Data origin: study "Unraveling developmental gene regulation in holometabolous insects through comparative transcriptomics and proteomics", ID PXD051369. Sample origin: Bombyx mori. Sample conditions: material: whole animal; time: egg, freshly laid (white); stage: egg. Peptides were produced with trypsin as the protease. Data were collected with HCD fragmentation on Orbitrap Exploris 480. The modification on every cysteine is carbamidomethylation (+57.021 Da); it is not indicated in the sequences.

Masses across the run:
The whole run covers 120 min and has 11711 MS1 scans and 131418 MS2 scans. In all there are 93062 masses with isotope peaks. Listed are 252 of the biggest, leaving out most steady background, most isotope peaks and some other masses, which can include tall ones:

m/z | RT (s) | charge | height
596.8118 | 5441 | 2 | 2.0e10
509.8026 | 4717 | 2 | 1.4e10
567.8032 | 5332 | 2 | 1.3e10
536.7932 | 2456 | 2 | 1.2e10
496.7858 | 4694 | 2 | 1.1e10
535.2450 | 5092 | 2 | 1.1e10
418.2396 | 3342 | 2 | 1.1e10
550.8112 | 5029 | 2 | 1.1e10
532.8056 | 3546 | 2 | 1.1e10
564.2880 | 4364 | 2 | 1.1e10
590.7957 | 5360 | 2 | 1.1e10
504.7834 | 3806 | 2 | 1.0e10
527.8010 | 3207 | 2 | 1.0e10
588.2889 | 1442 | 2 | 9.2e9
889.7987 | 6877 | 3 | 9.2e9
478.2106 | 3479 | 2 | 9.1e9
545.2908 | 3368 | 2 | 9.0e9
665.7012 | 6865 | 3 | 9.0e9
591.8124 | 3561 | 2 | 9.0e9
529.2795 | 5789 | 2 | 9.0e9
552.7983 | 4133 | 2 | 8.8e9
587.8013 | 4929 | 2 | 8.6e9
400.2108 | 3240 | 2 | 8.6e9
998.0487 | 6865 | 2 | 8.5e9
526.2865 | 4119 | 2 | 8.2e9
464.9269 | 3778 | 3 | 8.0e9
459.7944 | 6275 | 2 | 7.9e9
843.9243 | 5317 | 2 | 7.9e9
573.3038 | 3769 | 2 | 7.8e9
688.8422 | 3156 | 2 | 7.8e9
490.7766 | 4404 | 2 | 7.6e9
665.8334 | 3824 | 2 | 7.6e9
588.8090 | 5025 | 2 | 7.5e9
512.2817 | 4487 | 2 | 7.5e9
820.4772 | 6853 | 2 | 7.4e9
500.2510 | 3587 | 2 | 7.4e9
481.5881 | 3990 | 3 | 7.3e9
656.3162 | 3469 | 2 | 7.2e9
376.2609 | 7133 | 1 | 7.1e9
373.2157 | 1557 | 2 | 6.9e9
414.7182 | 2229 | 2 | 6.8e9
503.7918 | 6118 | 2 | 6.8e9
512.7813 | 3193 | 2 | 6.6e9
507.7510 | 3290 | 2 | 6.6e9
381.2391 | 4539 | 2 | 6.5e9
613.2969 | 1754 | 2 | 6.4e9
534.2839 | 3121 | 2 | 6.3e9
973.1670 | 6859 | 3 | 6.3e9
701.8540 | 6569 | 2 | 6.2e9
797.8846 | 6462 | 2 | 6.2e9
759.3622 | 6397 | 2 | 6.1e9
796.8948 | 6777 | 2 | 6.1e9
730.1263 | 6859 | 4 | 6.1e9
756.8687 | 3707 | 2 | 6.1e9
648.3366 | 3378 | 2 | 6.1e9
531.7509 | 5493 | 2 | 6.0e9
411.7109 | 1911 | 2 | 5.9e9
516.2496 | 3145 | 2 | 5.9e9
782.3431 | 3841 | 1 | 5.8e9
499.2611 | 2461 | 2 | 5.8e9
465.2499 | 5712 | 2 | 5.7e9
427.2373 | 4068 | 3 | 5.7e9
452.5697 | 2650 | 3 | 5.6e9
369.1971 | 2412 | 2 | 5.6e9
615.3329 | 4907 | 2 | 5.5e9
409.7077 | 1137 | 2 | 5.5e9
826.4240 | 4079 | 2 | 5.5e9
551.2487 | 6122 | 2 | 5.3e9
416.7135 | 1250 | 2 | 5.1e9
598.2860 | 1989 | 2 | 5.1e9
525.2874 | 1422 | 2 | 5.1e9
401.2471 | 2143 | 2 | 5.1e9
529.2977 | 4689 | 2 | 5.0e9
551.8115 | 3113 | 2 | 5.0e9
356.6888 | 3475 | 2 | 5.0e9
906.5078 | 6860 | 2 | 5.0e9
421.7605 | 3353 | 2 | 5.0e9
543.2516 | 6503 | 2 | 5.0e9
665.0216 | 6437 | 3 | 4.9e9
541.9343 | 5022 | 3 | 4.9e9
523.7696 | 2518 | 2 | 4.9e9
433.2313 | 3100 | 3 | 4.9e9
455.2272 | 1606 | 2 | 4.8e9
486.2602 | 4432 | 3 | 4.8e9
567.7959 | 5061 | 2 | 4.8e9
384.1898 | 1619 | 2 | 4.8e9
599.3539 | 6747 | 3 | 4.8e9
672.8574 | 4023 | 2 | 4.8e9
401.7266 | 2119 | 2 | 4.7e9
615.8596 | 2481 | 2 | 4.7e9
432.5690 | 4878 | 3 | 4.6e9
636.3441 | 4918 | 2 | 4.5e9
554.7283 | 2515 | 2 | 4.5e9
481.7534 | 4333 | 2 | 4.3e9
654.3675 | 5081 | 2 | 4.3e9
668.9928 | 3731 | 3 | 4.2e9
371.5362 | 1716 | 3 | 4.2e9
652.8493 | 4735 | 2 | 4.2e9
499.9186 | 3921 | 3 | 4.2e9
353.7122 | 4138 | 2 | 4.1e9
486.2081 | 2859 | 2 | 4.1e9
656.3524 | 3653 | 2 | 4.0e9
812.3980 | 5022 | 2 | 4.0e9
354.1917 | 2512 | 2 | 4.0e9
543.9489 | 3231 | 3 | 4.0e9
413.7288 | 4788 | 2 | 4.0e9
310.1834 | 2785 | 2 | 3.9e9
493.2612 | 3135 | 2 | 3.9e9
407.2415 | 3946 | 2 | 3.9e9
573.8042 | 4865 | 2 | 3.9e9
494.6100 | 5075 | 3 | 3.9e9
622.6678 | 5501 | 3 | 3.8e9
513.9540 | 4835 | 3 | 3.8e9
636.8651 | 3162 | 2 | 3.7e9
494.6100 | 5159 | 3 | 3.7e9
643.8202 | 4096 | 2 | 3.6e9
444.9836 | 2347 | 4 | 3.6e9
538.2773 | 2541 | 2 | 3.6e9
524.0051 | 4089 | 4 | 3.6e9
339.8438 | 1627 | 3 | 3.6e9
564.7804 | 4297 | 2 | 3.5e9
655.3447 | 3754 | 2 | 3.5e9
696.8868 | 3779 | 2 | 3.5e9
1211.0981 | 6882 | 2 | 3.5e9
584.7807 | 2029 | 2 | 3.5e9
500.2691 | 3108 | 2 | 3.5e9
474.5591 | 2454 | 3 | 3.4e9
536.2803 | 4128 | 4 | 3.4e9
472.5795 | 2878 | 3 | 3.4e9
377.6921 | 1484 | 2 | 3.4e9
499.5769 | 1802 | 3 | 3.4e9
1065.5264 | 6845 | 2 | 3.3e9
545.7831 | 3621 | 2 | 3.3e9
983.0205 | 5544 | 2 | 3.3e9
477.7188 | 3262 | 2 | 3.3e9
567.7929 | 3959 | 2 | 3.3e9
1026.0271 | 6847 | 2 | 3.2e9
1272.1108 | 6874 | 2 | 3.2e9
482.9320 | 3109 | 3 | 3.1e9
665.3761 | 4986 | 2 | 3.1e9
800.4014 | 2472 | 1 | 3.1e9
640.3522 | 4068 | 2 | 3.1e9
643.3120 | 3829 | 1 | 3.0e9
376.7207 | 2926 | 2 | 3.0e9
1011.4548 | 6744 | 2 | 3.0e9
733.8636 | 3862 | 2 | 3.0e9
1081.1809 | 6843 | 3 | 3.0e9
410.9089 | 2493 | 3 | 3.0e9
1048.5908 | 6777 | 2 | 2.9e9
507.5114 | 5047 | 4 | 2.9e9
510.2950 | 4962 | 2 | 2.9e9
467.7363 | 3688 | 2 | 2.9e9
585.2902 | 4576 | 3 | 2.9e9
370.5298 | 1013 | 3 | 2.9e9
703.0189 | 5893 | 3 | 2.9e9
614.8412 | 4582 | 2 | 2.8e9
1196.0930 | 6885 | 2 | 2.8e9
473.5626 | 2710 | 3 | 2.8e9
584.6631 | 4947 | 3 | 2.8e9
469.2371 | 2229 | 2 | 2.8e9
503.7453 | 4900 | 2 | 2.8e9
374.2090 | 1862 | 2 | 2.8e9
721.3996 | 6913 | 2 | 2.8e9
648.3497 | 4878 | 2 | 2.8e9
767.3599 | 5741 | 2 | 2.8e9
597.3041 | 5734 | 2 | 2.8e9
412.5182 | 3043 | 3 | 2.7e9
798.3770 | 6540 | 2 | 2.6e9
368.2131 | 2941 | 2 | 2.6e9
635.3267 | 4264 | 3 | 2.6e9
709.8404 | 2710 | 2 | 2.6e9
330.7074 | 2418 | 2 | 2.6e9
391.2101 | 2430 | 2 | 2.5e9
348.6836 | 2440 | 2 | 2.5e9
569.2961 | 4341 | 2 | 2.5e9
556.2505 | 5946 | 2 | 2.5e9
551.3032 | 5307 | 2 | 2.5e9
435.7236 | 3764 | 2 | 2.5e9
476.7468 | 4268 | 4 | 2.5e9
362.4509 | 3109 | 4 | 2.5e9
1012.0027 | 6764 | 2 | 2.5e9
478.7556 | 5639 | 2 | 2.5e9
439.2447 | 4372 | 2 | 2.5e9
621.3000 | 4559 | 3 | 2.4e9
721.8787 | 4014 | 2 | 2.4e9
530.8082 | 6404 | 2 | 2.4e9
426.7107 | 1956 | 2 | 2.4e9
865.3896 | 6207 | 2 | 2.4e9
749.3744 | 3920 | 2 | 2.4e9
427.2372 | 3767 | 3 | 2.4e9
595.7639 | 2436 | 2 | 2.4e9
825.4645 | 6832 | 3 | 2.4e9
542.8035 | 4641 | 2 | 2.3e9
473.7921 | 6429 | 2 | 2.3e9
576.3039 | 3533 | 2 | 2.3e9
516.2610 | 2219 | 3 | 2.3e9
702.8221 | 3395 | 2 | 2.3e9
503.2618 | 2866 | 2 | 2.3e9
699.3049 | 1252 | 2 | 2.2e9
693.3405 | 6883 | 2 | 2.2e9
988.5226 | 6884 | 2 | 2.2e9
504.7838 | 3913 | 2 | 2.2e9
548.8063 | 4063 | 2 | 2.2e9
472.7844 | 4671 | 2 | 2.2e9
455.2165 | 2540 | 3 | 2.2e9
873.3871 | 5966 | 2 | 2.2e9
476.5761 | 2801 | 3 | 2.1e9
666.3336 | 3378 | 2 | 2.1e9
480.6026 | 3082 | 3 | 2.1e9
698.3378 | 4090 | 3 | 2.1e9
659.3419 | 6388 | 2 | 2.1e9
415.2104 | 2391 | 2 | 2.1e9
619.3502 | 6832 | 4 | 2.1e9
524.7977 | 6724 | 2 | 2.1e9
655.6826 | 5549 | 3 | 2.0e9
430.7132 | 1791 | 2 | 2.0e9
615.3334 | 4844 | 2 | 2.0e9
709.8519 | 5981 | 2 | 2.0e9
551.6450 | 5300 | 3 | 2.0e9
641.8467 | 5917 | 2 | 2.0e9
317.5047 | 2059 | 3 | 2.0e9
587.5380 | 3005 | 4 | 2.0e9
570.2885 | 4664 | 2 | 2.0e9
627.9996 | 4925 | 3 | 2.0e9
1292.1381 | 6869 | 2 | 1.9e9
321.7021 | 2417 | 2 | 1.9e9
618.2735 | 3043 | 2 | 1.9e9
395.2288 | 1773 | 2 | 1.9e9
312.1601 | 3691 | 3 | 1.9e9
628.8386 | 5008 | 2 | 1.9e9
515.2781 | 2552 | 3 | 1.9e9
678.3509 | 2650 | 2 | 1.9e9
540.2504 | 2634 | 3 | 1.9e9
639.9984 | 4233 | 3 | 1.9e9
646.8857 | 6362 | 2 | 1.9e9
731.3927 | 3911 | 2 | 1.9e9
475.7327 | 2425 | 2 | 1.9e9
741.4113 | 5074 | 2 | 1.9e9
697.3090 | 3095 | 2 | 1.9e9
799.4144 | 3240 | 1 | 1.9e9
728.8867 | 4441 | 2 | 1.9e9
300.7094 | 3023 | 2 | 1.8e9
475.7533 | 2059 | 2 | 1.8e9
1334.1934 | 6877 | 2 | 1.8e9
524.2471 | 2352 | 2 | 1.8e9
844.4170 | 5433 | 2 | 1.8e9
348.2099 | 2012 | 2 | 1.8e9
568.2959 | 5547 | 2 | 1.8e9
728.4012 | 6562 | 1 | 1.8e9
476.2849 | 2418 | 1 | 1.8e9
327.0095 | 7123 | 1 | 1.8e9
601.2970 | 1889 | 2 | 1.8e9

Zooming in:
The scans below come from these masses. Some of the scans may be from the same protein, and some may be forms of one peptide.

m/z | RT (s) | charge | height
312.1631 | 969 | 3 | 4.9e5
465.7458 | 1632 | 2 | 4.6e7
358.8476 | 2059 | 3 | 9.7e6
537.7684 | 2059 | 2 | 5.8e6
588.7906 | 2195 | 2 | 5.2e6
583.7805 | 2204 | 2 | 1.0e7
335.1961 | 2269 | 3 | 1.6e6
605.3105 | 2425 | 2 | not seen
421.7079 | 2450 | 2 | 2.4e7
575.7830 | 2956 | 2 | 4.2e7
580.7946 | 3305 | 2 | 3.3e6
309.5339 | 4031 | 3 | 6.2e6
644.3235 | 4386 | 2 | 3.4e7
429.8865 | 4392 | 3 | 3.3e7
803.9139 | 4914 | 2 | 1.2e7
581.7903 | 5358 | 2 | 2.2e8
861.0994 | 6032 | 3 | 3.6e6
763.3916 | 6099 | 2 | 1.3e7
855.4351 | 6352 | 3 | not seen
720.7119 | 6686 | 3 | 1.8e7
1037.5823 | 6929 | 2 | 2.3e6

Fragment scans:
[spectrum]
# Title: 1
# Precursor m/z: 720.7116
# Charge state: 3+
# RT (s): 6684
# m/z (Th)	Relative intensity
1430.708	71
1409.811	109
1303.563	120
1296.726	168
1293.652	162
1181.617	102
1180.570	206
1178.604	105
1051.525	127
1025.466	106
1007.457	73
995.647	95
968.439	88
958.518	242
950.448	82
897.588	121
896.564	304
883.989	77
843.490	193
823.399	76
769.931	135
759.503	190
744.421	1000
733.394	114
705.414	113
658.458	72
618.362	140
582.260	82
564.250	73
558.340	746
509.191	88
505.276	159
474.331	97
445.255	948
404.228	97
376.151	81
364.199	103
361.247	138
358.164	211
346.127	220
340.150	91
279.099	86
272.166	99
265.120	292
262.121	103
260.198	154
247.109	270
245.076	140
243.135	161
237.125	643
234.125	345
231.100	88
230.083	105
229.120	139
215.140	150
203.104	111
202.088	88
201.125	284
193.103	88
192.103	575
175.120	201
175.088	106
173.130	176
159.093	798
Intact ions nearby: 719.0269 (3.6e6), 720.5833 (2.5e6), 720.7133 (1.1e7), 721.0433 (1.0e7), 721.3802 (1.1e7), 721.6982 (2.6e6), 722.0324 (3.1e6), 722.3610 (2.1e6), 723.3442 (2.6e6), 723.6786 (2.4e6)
Fragment assignments:
260.20 y_2 +LK
361.25 y_3 +T
474.33 y_4 +L
658.46 y_6 +AI
759.50 y_7 +T
896.56 y_8 +H
1296.73 y_12
1409.81 y_13 +L
705.41 y_13++
769.93 y_14++ +E
883.99 y_16++ +DL
265.12 b_2 +YT
509.19 b_4 +ED
247.11 b_2-H2O
376.15 b_3-H2O
237.13 a_2
340.15 int. EDL-H2O
346.13 int. TED
358.16 int. EDL
Sequence: YTEDLELDDAVHTAILTLK (prob. 0.99)
Looks chimeric with: NFELNIHLEGNFDLTGATR, 3+, precursor 721.03. Ions: y_1 175.12, b_2 262.12, y_4 404.23, y_5 505.28, y_6 618.36, y_7 733.39, y_10 1051.53, y_11 1180.57, y_12 1293.65, y_13 1430.71

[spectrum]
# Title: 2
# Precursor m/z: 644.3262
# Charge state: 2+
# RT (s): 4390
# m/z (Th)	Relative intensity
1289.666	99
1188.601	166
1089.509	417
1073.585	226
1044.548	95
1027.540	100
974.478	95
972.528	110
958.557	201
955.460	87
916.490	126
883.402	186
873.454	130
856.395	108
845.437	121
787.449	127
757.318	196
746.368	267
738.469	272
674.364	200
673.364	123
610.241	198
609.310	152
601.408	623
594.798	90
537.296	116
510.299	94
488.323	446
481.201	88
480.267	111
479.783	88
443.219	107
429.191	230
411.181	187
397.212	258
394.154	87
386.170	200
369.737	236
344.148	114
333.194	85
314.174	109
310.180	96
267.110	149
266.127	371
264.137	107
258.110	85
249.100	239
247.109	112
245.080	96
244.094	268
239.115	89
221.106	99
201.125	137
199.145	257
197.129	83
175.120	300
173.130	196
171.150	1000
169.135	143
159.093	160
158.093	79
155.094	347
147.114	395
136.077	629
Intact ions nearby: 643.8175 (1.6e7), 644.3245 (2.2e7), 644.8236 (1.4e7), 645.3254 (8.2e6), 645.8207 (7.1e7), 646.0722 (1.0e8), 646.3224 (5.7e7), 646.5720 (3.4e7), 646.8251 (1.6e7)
Fragment assignments:
147.11 y_1 +K
333.19 y_2 +W
480.27 y_3 +F
609.31 y_4 +E
746.37 y_5 +H
845.44 y_6 +V
974.48 y_7 +E
1089.51 y_8 +D
594.80 y_9++ +V
199.15 b_2 +VV
314.17 b_3 +D
443.22 b_4 +E
955.46 b_8
171.15 a_2
344.15 int. VDE
159.09 immonium W
Sequence: VVDEVHEFWK (prob. 0.99)

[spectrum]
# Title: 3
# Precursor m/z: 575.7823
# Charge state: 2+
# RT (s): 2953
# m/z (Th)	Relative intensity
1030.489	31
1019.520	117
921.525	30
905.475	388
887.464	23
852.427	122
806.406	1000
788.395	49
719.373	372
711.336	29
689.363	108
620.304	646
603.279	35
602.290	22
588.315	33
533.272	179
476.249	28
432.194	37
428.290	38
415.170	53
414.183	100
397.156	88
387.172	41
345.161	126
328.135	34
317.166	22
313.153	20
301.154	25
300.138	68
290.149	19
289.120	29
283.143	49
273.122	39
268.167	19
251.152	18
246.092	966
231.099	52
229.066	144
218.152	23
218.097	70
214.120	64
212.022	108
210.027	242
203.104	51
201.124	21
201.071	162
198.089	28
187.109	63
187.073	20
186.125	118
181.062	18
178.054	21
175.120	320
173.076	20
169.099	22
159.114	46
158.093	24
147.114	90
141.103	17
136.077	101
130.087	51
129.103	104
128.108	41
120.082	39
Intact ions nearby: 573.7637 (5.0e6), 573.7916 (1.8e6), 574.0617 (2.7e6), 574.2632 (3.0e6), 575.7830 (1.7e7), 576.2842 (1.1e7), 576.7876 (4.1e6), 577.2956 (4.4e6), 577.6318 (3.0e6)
Fragment assignments:
175.12 y_1 +R
290.15 y_2 +D
476.25 y_4 +SV
533.27 y_5 +G
620.30 y_6 +S
719.37 y_7 +V
806.41 y_8 +S
905.48 y_9 +V
1019.52 y_10 +N
246.09 b_2 +MN
345.16 b_3 +V
432.19 b_4 +S
158.09 y_1-NH3
273.12 y_2-NH3
602.29 y_6-H2O
603.28 y_6-NH3
788.40 y_8-H2O
887.46 y_9-H2O
229.07 b_2-NH3
328.14 b_3-NH3
414.18 b_4-H2O
415.17 b_4-NH3
218.10 a_2
317.17 a_3
159.11 int. VS-CO
169.10 int. VS-H2O
186.13 int. NV-CO
187.11 int. VS
214.12 int. NV
283.14 int. NVS-H2O
301.15 int. NVS
Sequence: MNVSVSGSVDR (prob. 0.99)

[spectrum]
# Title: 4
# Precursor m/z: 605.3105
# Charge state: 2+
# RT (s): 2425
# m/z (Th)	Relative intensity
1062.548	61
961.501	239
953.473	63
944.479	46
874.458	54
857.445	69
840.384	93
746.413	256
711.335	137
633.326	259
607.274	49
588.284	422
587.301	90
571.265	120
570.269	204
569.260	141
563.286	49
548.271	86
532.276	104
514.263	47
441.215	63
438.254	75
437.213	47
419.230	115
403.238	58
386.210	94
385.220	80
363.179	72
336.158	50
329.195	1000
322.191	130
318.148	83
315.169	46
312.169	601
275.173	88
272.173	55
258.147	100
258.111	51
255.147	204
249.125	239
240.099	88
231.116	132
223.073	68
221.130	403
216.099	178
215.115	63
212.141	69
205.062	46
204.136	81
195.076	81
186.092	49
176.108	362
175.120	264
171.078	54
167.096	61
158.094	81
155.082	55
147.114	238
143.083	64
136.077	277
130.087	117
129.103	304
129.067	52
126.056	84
Fragment assignments:
147.11 y_1 +K
275.17 y_2 +Q
532.28 y_4 +EQ
633.33 y_5 +T
746.41 y_6 +L
961.50 y_8 +SQ
1062.55 y_9 +T
249.13 b_2 +FT
336.16 b_3 +S
129.10 y_1-H2O
130.09 y_1-NH3
258.15 y_2-NH3
385.22 y_3-H2O
386.21 y_3-NH3
514.26 y_4-H2O
857.45 y_7-NH3
944.48 y_8-NH3
231.12 b_2-H2O
318.15 b_3-H2O
221.13 a_2
Sequence: FTSQLTEQQK (prob. 0.99)

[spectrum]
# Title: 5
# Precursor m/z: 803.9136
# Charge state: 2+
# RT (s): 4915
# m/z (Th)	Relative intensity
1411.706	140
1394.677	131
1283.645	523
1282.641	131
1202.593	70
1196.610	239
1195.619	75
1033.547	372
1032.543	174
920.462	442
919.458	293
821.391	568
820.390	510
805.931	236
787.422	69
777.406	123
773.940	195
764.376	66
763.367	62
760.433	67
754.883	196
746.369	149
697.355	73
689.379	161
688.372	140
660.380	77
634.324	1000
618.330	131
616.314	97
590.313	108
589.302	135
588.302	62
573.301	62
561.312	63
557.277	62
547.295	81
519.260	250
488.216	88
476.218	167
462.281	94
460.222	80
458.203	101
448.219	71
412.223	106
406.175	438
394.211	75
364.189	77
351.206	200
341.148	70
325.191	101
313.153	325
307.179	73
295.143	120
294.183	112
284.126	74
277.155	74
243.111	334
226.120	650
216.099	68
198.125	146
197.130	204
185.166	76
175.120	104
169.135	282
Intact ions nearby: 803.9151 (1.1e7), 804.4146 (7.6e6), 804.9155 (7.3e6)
Fragment assignments:
294.18 y_2 +FK
351.21 y_3 +G
634.32 y_6 +PGE
763.37 y_7 +E
820.39 y_8 +G
919.46 y_9 +V
1032.54 y_10 +L
1195.62 y_11 +Y
1282.64 y_12 +S
197.13 b_2 +VP
325.19 b_3 +Q
412.22 b_4 +S
688.37 b_6 +YL
277.16 y_2-NH3
519.26 y_5-H2O
616.31 y_6-H2O
589.30 y_11-H2O++
307.18 b_3-H2O
394.21 b_4-H2O
557.28 b_5-H2O
169.14 a_2
660.38 a_6
284.13 int. GEP
295.14 int. PQS-H2O
313.15 int. PQS
341.15 int. GEPG
364.19 int. SYL
476.22 int. PQSY
488.22 int. PGEGF
Sequence: VPQSYLVGEPGEGFK (prob. 0.99)

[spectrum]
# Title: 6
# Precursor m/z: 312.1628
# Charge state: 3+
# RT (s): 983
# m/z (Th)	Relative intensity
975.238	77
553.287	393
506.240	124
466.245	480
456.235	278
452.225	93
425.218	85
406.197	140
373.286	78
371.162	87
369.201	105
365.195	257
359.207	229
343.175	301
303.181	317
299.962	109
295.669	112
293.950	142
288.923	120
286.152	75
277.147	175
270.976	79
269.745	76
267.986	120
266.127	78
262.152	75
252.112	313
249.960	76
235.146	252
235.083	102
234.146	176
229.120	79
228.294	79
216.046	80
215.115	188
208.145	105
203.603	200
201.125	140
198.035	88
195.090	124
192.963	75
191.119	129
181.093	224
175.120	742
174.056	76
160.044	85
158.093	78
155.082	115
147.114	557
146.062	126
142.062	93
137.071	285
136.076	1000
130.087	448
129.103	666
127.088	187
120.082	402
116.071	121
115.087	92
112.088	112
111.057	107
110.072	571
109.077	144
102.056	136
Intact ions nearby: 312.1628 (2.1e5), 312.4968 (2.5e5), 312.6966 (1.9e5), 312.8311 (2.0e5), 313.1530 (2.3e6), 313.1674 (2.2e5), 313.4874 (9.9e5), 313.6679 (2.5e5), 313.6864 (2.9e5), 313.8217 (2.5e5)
Fragment assignments: nothing assigned
Sequence: unassigned

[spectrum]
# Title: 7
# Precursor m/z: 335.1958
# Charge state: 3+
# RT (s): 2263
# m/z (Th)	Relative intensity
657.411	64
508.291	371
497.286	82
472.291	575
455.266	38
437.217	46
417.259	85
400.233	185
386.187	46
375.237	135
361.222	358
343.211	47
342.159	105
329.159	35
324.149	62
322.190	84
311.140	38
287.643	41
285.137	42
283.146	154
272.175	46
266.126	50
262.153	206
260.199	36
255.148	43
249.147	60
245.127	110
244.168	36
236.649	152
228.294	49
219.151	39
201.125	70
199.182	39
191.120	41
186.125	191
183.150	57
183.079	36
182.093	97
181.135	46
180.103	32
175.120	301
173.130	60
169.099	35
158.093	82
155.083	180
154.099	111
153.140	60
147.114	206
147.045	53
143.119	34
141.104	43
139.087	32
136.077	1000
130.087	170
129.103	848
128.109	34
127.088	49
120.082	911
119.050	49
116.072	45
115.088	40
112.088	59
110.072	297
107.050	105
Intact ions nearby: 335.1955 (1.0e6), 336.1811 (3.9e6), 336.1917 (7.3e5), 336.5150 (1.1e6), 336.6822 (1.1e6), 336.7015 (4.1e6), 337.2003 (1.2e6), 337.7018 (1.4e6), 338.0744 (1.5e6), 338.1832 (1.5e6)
Fragment assignments:
175.12 y_1 +R
262.15 y_2 +S
375.24 y_3 +L
472.29 y_4 +P
236.65 y_4++
657.41 y_6 +GK
158.09 y_1-NH3
245.13 y_2-NH3
455.27 y_4-NH3
182.09 b_2-H2O
183.08 b_2-NH3
329.16 b_3-H2O
386.19 b_4-H2O
112.09 immonium R-NH3
120.08 immonium F
Sequence: QAFGKPLSR (prob. 0.95)
Looks chimeric with: HFGPAPGAPR, 3+, precursor 336.18. Ions: y_2 272.18, b_2 285.14, b_3 342.16, y_3 343.21, y_4 400.23, y_5 497.29

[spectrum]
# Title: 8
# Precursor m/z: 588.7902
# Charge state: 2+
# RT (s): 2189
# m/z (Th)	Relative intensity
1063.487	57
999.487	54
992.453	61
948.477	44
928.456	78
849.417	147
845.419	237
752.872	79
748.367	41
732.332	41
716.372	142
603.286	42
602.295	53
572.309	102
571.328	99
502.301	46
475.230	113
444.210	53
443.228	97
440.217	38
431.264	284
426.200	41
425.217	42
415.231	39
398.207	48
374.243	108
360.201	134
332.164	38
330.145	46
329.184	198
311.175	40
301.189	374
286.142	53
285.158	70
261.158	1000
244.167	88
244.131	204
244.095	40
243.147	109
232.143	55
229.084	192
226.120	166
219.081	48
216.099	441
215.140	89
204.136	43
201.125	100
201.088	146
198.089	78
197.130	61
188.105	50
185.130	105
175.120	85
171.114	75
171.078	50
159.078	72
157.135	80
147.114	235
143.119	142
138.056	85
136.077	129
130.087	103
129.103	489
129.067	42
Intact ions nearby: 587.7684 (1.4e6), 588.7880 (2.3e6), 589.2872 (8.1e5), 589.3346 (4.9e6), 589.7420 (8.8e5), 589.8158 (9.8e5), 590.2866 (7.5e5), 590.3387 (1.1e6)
Fragment assignments:
175.12 y_1 +R
232.14 y_2 +G
360.20 y_3 +Q
475.23 y_4 +D
716.37 y_6 +QL
845.42 y_7 +E
992.45 y_8 +M[+15.9949]
1063.49 y_9 +A
185.13 b_2 +IA
332.16 b_3 +M[+15.9949]
928.46 y_8-CH4SO
999.49 y_9-CH4SO
157.14 a_2
Sequence: IAM[+15.9949]EQLDQGR (prob. 0.90)

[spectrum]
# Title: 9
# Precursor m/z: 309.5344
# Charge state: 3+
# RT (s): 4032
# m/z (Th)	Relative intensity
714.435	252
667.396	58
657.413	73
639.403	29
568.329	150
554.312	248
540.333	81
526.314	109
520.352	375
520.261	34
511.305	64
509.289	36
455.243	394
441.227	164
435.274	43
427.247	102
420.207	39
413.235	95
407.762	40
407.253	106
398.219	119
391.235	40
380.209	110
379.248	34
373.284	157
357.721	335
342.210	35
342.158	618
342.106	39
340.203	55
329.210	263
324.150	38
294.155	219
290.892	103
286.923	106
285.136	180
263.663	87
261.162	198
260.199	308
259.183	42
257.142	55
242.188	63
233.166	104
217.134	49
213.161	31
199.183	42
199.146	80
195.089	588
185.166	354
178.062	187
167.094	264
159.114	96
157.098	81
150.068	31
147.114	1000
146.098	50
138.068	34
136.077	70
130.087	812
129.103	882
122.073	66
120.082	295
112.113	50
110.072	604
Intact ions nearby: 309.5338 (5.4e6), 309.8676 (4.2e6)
Fragment assignments:
147.11 y_1 +K
260.20 y_2 +L
373.28 y_3 +L
520.35 y_4 +F
657.41 y_5 +H
329.21 y_5++
714.44 y_6 +G
357.72 y_6++
407.25 y_7++ +V
213.16 b_2 +LV
554.31 b_5 +GHF
667.40 b_6 +L
129.10 y_1-H2O
130.09 y_1-NH3
185.17 a_2
242.19 a_3
526.31 a_5
639.40 a_6
157.10 int. VG
167.09 int. GH-CO
195.09 int. GH
233.17 int. FL-CO
257.14 int. HF-CO
261.16 int. FL
285.14 int. HF
342.16 int. GHF
398.22 int. HFL
441.23 int. VGHF
455.24 int. GHFL
511.31 int. HFLL
110.07 immonium H
120.08 immonium F
Sequence: LVGHFLLK (prob. 0.99)

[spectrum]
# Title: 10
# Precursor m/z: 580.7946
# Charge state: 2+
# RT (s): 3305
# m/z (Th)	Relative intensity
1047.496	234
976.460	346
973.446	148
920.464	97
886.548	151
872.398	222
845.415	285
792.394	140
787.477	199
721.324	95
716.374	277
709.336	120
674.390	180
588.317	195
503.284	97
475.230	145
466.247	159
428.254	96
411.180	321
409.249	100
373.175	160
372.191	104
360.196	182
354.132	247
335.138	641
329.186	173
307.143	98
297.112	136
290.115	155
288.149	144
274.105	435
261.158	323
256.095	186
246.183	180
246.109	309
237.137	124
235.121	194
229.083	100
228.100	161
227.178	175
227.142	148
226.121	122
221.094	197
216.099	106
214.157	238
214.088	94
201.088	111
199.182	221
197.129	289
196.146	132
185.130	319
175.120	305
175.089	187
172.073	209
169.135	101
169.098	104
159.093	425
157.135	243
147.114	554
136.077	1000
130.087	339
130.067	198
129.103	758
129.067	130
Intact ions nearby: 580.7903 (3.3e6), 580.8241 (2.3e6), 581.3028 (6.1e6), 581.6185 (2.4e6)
Compared with scan 8, this peptide measures about 15.99 Da lighter. Recurring here: scan 8's b_2, y_1, y_4, y_6 and y_7. Moved by the same mass: scan 8's y_8 to 976.46, y_9 to 1047.50.
Fragment assignments:
175.12 y_1 +R
475.23 y_4 +DQG
588.32 y_5 +L
716.37 y_6 +Q
845.42 y_7 +E
976.46 y_8 +M
1047.50 y_9 +A
185.13 b_2 +IA
157.14 a_2
Sequence: IAMEQLDQGR (prob. 0.99)

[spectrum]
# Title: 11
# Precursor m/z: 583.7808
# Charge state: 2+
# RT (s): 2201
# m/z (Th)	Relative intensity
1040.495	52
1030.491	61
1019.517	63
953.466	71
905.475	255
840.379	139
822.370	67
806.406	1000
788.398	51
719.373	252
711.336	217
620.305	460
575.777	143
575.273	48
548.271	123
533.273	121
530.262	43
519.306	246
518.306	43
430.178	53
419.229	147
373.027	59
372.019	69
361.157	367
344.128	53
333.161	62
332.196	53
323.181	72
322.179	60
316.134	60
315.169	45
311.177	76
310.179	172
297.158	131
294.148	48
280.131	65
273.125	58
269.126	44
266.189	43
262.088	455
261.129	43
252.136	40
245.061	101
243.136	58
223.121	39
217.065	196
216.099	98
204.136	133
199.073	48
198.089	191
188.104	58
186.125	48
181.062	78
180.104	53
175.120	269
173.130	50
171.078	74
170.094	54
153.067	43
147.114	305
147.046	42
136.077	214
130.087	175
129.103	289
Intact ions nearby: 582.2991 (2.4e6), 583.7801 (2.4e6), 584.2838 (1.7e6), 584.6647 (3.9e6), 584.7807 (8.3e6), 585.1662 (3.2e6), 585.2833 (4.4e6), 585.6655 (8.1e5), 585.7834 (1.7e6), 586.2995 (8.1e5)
Relative to scan 3, the neutral mass is about 16.00 Da heavier. The peaks in common include scan 3's y_1, y_5, y_6, y_7, y_8, y_9 and y_10. Moved by the same mass: that scan's b_2 to 262.09, b_3 to 361.16.
Fragment assignments:
175.12 y_1 +R
533.27 y_5
620.31 y_6 +S
719.37 y_7 +V
806.41 y_8 +S
905.48 y_9 +V
1019.52 y_10 +N
262.09 b_2 +M[+15.9949]N
361.16 b_3 +V
273.13 y_2-NH3
788.40 y_8-H2O
198.09 b_2-CH4SO
245.06 b_2-NH3
297.16 b_3-CH4SO
344.13 b_3-NH3
430.18 b_4-H2O
333.16 a_3
575.27 p-NH3++
Sequence: M[+15.9949]NVSVSGSVDR (prob. 0.99)

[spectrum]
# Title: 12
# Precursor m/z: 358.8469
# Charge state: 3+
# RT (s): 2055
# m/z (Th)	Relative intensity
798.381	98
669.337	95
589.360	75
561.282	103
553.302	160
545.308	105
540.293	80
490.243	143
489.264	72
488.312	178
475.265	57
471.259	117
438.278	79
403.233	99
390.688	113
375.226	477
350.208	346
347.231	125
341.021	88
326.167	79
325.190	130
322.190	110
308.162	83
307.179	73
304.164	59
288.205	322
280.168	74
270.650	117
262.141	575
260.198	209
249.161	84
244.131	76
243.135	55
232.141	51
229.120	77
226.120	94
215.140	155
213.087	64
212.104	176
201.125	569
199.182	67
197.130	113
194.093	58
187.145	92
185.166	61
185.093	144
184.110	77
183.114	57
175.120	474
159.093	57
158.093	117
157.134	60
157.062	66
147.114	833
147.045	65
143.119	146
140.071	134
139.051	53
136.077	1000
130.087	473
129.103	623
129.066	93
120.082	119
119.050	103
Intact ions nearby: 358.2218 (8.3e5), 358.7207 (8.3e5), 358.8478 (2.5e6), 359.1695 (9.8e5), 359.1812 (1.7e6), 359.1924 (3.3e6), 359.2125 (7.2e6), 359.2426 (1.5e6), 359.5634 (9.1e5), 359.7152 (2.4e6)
Fragment assignments:
175.12 y_1 +R
288.21 y_2 +I
403.23 y_3 +D
540.29 y_4 +H
270.65 y_4++
669.34 y_5 +E
798.38 y_6 +E
158.09 y_1-NH3
326.17 y_5-H2O++
390.69 y_6-H2O++
249.16 a_2
136.08 immonium Y
Sequence: YIEEHDIR (prob. 0.99)

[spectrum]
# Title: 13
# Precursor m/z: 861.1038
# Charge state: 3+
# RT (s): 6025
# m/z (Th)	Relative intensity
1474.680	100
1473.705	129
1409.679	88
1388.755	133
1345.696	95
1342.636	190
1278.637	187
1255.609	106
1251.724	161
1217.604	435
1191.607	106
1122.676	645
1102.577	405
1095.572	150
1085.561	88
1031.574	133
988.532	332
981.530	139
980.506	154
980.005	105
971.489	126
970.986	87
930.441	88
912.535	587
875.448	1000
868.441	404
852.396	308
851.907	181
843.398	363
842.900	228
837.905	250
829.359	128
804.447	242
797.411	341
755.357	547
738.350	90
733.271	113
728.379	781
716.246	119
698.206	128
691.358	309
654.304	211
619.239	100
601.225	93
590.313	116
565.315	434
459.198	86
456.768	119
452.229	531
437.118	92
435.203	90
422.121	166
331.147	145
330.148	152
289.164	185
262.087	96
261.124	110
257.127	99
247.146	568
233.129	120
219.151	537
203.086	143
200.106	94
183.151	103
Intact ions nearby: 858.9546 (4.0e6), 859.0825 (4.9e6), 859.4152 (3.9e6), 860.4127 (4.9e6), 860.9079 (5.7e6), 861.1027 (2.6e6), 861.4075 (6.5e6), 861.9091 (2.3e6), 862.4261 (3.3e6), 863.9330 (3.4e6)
Fragment assignments:
912.54 y_8
456.77 y_8++
1122.68 y_10 +PI
1251.72 y_11 +E
1388.76 y_12 +H
980.01 y_16++
203.09 b_2 +MA
331.15 b_3 +Q
459.20 b_4 +Q
971.49 y_16-NH3++
980.51 y_16++ isotope
Sequence: MAQQYFLM[+15.9949]YHEPIPTAQLVQR via the M+1 peak (prob. 0.85) / none of these (prob. 0.15)

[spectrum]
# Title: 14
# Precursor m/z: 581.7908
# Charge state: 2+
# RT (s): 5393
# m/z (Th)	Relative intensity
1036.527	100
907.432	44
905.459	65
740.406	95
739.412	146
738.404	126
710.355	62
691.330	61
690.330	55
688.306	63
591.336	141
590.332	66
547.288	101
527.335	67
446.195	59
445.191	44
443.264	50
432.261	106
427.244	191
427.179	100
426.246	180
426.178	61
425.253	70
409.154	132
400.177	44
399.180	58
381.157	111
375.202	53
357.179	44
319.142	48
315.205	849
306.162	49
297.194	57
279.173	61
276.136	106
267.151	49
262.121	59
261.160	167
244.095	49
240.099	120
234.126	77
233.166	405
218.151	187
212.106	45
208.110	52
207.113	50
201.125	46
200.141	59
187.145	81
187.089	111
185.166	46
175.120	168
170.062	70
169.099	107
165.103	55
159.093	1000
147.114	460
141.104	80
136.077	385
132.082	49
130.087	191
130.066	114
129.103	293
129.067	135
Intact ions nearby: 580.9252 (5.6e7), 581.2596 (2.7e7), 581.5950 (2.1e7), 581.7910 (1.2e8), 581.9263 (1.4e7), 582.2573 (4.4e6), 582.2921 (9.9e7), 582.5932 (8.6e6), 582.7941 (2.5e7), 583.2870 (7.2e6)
Fragment assignments: nothing assigned
Sequence: none found

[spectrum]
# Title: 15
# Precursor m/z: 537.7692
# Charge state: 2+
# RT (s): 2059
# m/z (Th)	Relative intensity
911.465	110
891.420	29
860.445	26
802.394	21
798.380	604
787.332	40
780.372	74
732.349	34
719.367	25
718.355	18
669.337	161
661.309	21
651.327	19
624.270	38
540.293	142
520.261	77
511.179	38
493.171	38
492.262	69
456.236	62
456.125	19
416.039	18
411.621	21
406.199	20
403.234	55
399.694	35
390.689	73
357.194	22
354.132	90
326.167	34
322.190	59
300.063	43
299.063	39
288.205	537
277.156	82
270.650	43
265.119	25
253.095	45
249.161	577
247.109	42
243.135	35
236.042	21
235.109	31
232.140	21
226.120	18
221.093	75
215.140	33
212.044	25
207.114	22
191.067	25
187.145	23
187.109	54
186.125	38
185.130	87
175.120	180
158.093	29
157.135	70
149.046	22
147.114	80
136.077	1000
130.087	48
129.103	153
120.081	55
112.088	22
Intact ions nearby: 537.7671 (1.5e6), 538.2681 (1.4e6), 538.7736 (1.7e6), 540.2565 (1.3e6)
Same neutral mass as scan 12, at another charge and at about the same time. Shared peaks include that scan's y_1, y_2, y_3, y_4, y_4++, y_5 and y_6.
Fragment assignments:
175.12 y_1 +R
288.21 y_2 +I
403.23 y_3 +D
540.29 y_4 +H
270.65 y_4++
669.34 y_5 +E
798.38 y_6 +E
399.69 y_6++
911.47 y_7 +I
456.24 y_7++
277.16 b_2 +YI
406.20 b_3 +E
787.33 b_6 +EHD
158.09 y_1-NH3
651.33 y_5-H2O
326.17 y_5-H2O++
780.37 y_6-H2O
390.69 y_6-H2O++
249.16 a_2
215.14 int. IE-CO
243.14 int. IE
253.10 int. HD
511.18 int. EEHD
112.09 immonium R-NH3
136.08 immonium Y
Sequence: YIEEHDIR (prob. 0.99)

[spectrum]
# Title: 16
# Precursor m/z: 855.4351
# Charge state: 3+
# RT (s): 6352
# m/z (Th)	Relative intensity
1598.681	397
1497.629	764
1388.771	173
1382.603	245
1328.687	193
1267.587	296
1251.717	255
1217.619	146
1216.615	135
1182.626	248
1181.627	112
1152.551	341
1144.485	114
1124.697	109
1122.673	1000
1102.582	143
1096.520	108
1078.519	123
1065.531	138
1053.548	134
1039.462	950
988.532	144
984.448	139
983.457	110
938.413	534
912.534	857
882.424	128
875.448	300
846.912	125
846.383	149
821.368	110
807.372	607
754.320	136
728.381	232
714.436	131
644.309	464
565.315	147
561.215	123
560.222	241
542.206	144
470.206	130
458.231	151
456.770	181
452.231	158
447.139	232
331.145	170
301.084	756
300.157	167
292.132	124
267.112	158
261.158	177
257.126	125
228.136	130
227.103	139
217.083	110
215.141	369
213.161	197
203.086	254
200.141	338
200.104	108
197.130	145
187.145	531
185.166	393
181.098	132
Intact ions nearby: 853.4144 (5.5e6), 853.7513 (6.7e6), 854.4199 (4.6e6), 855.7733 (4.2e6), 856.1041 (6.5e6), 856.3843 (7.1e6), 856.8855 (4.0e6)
Fragment assignments:
714.44 y_6
912.53 y_8 +PT
456.77 y_8++
1122.67 y_10 +PI
1251.72 y_11 +E
1388.77 y_12 +H
1053.55 y_17++
1181.63 y_19++ +QQ
203.09 b_2 +MA
331.15 b_3 +Q
882.42 b_7
561.22 int. MYHE
Sequence: MAQQYFLMYHEPIPTAQLVQR (prob. 0.90)

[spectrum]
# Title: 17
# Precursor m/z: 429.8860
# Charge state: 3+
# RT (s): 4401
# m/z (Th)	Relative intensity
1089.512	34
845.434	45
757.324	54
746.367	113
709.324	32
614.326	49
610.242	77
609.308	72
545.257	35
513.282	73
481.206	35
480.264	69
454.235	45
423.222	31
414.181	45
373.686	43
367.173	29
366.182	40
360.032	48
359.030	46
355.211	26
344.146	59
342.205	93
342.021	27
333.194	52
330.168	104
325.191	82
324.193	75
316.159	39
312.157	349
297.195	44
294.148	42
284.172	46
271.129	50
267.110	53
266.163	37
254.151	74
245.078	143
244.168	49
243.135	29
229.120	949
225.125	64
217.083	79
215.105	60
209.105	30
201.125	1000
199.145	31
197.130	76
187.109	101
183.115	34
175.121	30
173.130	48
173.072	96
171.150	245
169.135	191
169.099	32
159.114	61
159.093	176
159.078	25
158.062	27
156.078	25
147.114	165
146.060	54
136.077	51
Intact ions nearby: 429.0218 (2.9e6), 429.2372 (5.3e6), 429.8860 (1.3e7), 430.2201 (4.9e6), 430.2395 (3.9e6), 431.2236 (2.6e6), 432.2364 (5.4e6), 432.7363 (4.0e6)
Same neutral mass as scan 2, at another charge and at about the same time. The peaks in common include that scan's b_2, y_1, y_2, y_3, y_4, y_5, y_6 and y_8.
Fragment assignments:
147.11 y_1 +K
333.19 y_2 +W
480.26 y_3 +F
609.31 y_4 +E
746.37 y_5 +H
373.69 y_5++
845.43 y_6 +V
423.22 y_6++
1089.51 y_8 +DE
545.26 y_8++
199.15 b_2 +VV
171.15 a_2
159.09 immonium W
Sequence: VVDEVHEFWK (prob. 0.99)

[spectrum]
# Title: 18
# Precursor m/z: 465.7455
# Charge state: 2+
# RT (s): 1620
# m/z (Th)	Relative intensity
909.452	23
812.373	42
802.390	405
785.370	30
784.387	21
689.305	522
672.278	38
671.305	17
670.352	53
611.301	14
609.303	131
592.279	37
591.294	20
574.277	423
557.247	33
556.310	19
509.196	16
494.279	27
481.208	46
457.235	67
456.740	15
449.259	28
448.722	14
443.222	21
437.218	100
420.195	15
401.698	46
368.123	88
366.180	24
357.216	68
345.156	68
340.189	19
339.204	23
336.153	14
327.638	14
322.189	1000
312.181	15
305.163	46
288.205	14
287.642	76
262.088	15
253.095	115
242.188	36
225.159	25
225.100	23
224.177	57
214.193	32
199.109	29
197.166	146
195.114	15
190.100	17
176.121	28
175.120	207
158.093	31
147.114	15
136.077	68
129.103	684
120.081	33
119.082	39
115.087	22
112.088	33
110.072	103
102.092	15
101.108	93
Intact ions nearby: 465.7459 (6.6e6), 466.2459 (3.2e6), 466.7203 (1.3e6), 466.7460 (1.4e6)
Fragment assignments:
175.12 y_1 +R
322.19 y_2 +F
437.22 y_3 +D
253.10 b_2 +DH
366.18 b_3 +L
494.28 b_4 +K
609.30 b_5 +D
158.09 y_1-NH3
305.16 y_2-NH3
420.20 y_3-NH3
591.29 b_5-H2O
592.28 b_5-NH3
225.10 a_2
456.74 p-H2O++
457.24 p-NH3++
357.22 int. LKD
101.11 immonium K
110.07 immonium H
112.09 immonium R-NH3
120.08 immonium F
Sequence: DHLKDFR (prob. 0.65) / none of these (prob. 0.35)

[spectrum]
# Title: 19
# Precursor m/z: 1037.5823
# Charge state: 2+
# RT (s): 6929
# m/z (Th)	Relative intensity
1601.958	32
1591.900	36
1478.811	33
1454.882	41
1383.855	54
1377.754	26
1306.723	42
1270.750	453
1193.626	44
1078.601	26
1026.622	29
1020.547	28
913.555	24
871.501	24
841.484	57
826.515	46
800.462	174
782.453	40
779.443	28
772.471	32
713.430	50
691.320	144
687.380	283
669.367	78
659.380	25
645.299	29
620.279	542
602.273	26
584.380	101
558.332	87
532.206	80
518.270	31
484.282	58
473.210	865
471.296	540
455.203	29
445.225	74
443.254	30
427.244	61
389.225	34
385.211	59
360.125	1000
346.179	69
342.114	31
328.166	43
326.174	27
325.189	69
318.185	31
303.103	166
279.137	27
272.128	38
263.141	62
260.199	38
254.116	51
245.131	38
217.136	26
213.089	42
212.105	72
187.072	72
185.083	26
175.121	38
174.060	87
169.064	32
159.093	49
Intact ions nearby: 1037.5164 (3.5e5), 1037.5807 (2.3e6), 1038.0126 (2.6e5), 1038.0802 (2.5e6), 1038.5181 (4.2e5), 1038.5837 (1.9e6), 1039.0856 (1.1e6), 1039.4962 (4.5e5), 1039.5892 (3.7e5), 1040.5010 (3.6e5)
Fragment assignments:
260.20 y_2 +IK
471.30 y_4 +PN
584.38 y_5 +I
713.43 y_6 +E
826.52 y_7 +L
1026.62 y_9 +TV
1270.75 y_11 +PF
1454.88 y_13 +AI
174.06 b_1 +[+42.0106]-M
303.10 b_2 +E
360.13 b_3 +G
473.21 b_4 +L
620.28 b_5 +F
691.32 b_6 +A
342.11 b_3-H2O
455.20 b_4-H2O
602.27 b_5-H2O
169.06 int. EG-H2O
187.07 int. EG
212.11 int. PN
217.14 int. PF-CO
245.13 int. PF
318.19 int. GLF
325.19 int. IPN
328.17 int. PFT-H2O
346.18 int. PFT
443.25 int. TVLE
558.33 int. PFTVL
687.38 int. PFTVLE
Sequence: [+42.0106]-MEGLFAIPFTVLEIPNIK (prob. 0.90)

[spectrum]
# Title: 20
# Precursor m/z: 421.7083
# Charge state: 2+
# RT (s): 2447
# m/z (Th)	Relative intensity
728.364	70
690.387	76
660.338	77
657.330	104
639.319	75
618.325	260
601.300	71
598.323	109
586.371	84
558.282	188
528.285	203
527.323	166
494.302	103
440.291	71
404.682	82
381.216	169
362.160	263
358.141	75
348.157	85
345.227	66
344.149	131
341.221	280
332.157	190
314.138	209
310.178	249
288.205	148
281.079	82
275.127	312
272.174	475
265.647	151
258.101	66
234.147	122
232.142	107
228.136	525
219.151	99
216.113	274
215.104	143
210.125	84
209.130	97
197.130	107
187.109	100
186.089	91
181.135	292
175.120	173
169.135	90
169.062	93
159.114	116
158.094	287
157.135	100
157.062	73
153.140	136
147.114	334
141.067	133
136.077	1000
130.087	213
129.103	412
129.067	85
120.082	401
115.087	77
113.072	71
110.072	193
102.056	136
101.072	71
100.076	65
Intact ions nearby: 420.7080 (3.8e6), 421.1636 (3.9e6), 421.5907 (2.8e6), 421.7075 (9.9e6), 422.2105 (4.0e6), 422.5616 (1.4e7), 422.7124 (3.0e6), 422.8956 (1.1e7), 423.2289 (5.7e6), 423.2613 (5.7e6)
Fragment assignments:
147.11 y_1 +K
310.18 y_2 +Y
381.22 y_3 +A
528.29 y_4 +F
657.33 y_5 +E
728.36 y_6 +A
186.09 b_2 +NA
129.10 y_1-H2O
130.09 y_1-NH3
639.32 y_5-H2O
169.06 b_2-NH3
158.09 a_2
348.16 int. AEF
102.06 immonium E
120.08 immonium F
136.08 immonium Y
Sequence: NAEFAYK (prob. 0.99)

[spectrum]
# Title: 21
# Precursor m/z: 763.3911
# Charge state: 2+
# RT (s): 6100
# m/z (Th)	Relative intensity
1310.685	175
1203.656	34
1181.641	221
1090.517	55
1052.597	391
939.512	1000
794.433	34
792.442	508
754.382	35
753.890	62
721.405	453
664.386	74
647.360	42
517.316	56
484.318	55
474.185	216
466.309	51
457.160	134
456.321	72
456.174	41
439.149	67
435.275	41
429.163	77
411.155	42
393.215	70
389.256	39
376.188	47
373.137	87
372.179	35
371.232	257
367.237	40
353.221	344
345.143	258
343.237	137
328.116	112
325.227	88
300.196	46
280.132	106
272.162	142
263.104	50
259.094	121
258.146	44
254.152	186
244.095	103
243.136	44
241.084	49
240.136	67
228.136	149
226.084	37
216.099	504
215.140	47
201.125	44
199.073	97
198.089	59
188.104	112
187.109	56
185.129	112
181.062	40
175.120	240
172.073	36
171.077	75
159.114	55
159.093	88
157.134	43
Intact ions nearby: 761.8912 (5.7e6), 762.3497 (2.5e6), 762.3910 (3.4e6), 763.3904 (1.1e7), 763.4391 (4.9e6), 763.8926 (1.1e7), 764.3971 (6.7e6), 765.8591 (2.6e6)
Fragment assignments:
175.12 y_1 +R
389.26 y_3 +TL
517.32 y_4 +Q
664.39 y_5 +F
721.41 y_6 +G
792.44 y_7 +A
939.51 y_8 +F
1052.60 y_9 +I
1181.64 y_10 +E
1310.69 y_11 +E
216.10 b_2 +TN
345.14 b_3 +E
474.19 b_4 +E
647.36 y_5-NH3
198.09 b_2-H2O
199.07 b_2-NH3
328.12 b_3-NH3
456.17 b_4-H2O
457.16 b_4-NH3
188.10 a_2
754.38 p-H2O++
215.14 int. TL
226.08 int. NE-H2O
241.08 int. EE-H2O
243.14 int. EI
244.10 int. NE
259.09 int. EE
372.18 int. EEI
373.14 int. NEE
Sequence: TNEEIFAGFQTLR (prob. 0.99)

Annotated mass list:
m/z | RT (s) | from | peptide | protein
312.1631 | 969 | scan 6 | unknown | -
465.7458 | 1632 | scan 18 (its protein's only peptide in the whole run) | DHLKDFR (uncertain) | Uncharacterized protein (A0A8R2AML2), if the peptide is right (rests on one peptide)
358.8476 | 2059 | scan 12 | YIEEHDIR | Prefoldin subunit 2 (A0A8R1WHI3)
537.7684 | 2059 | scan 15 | YIEEHDIR | Prefoldin subunit 2 (A0A8R1WHI3)
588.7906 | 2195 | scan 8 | IAM[+15.9949]EQLDQGR | Short-chain specific acyl-CoA dehydrogenase, mitochondrial (A0A8R1WP78)
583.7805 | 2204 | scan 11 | M[+15.9949]NVSVSGSVDR | Inorganic pyrophosphatase (A0A8R2AGM7)
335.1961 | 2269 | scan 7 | QAFGKPLSR | Short-chain specific acyl-CoA dehydrogenase, mitochondrial (A0A8R1WP78)
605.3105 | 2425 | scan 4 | FTSQLTEQQK | Short-chain specific acyl-CoA dehydrogenase, mitochondrial (A0A8R1WP78)
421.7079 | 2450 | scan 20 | NAEFAYK | Inorganic pyrophosphatase (A0A8R2AGM7)
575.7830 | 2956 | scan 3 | MNVSVSGSVDR | Inorganic pyrophosphatase (A0A8R2AGM7)
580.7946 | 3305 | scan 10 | IAMEQLDQGR | Short-chain specific acyl-CoA dehydrogenase, mitochondrial (A0A8R1WP78)
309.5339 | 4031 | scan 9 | LVGHFLLK | Short-chain specific acyl-CoA dehydrogenase, mitochondrial (A0A8R1WP78)
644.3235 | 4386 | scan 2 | VVDEVHEFWK | Inorganic pyrophosphatase (A0A8R2AGM7)
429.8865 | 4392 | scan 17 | VVDEVHEFWK | Inorganic pyrophosphatase (A0A8R2AGM7)
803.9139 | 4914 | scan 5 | VPQSYLVGEPGEGFK | Short-chain specific acyl-CoA dehydrogenase, mitochondrial (A0A8R1WP78)
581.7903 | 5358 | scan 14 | unknown | -
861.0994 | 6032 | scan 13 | MAQQYFLM[+15.9949]YHEPIPTAQLVQR via the M+1 peak | Proteasome subunit alpha type (Q1HQB7)
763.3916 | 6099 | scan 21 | TNEEIFAGFQTLR | Prefoldin subunit 2 (A0A8R1WHI3)
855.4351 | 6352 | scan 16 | MAQQYFLMYHEPIPTAQLVQR | Proteasome subunit alpha type (Q1HQB7)
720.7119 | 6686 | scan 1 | YTEDLELDDAVHTAILTLK | Proteasome subunit alpha type (Q1HQB7)
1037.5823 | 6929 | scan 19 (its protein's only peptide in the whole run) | [+42.0106]-MEGLFAIPFTVLEIPNIK | Oligosaccharyltransferase complex subunit (A0A8R2AMD1) (rests on one peptide)

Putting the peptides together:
- Scans 1, 13 and 16: 2 peptides of Proteasome subunit alpha type (Q1HQB7). These scans cover residues 93-113 and 178-196 of its 234 residues.
- Scans 2, 3, 11, 17 and 20: 3 peptides of Inorganic pyrophosphatase (A0A8R2AGM7). These scans cover residues 257-273 and 289-299 of its 334 residues.
- Scans 4, 5, 7, 8, 9 and 10: 5 peptides of Short-chain specific acyl-CoA dehydrogenase, mitochondrial (A0A8R1WP78). These scans cover residues 31-40, 252-276, 302-310 and 400-407 of its 412 residues.
- Scans 12, 15 and 21: 2 peptides of Prefoldin subunit 2 (101744616, A0A8R1WHI3). These scans cover residues 12-24 and 108-115 of its 143 residues.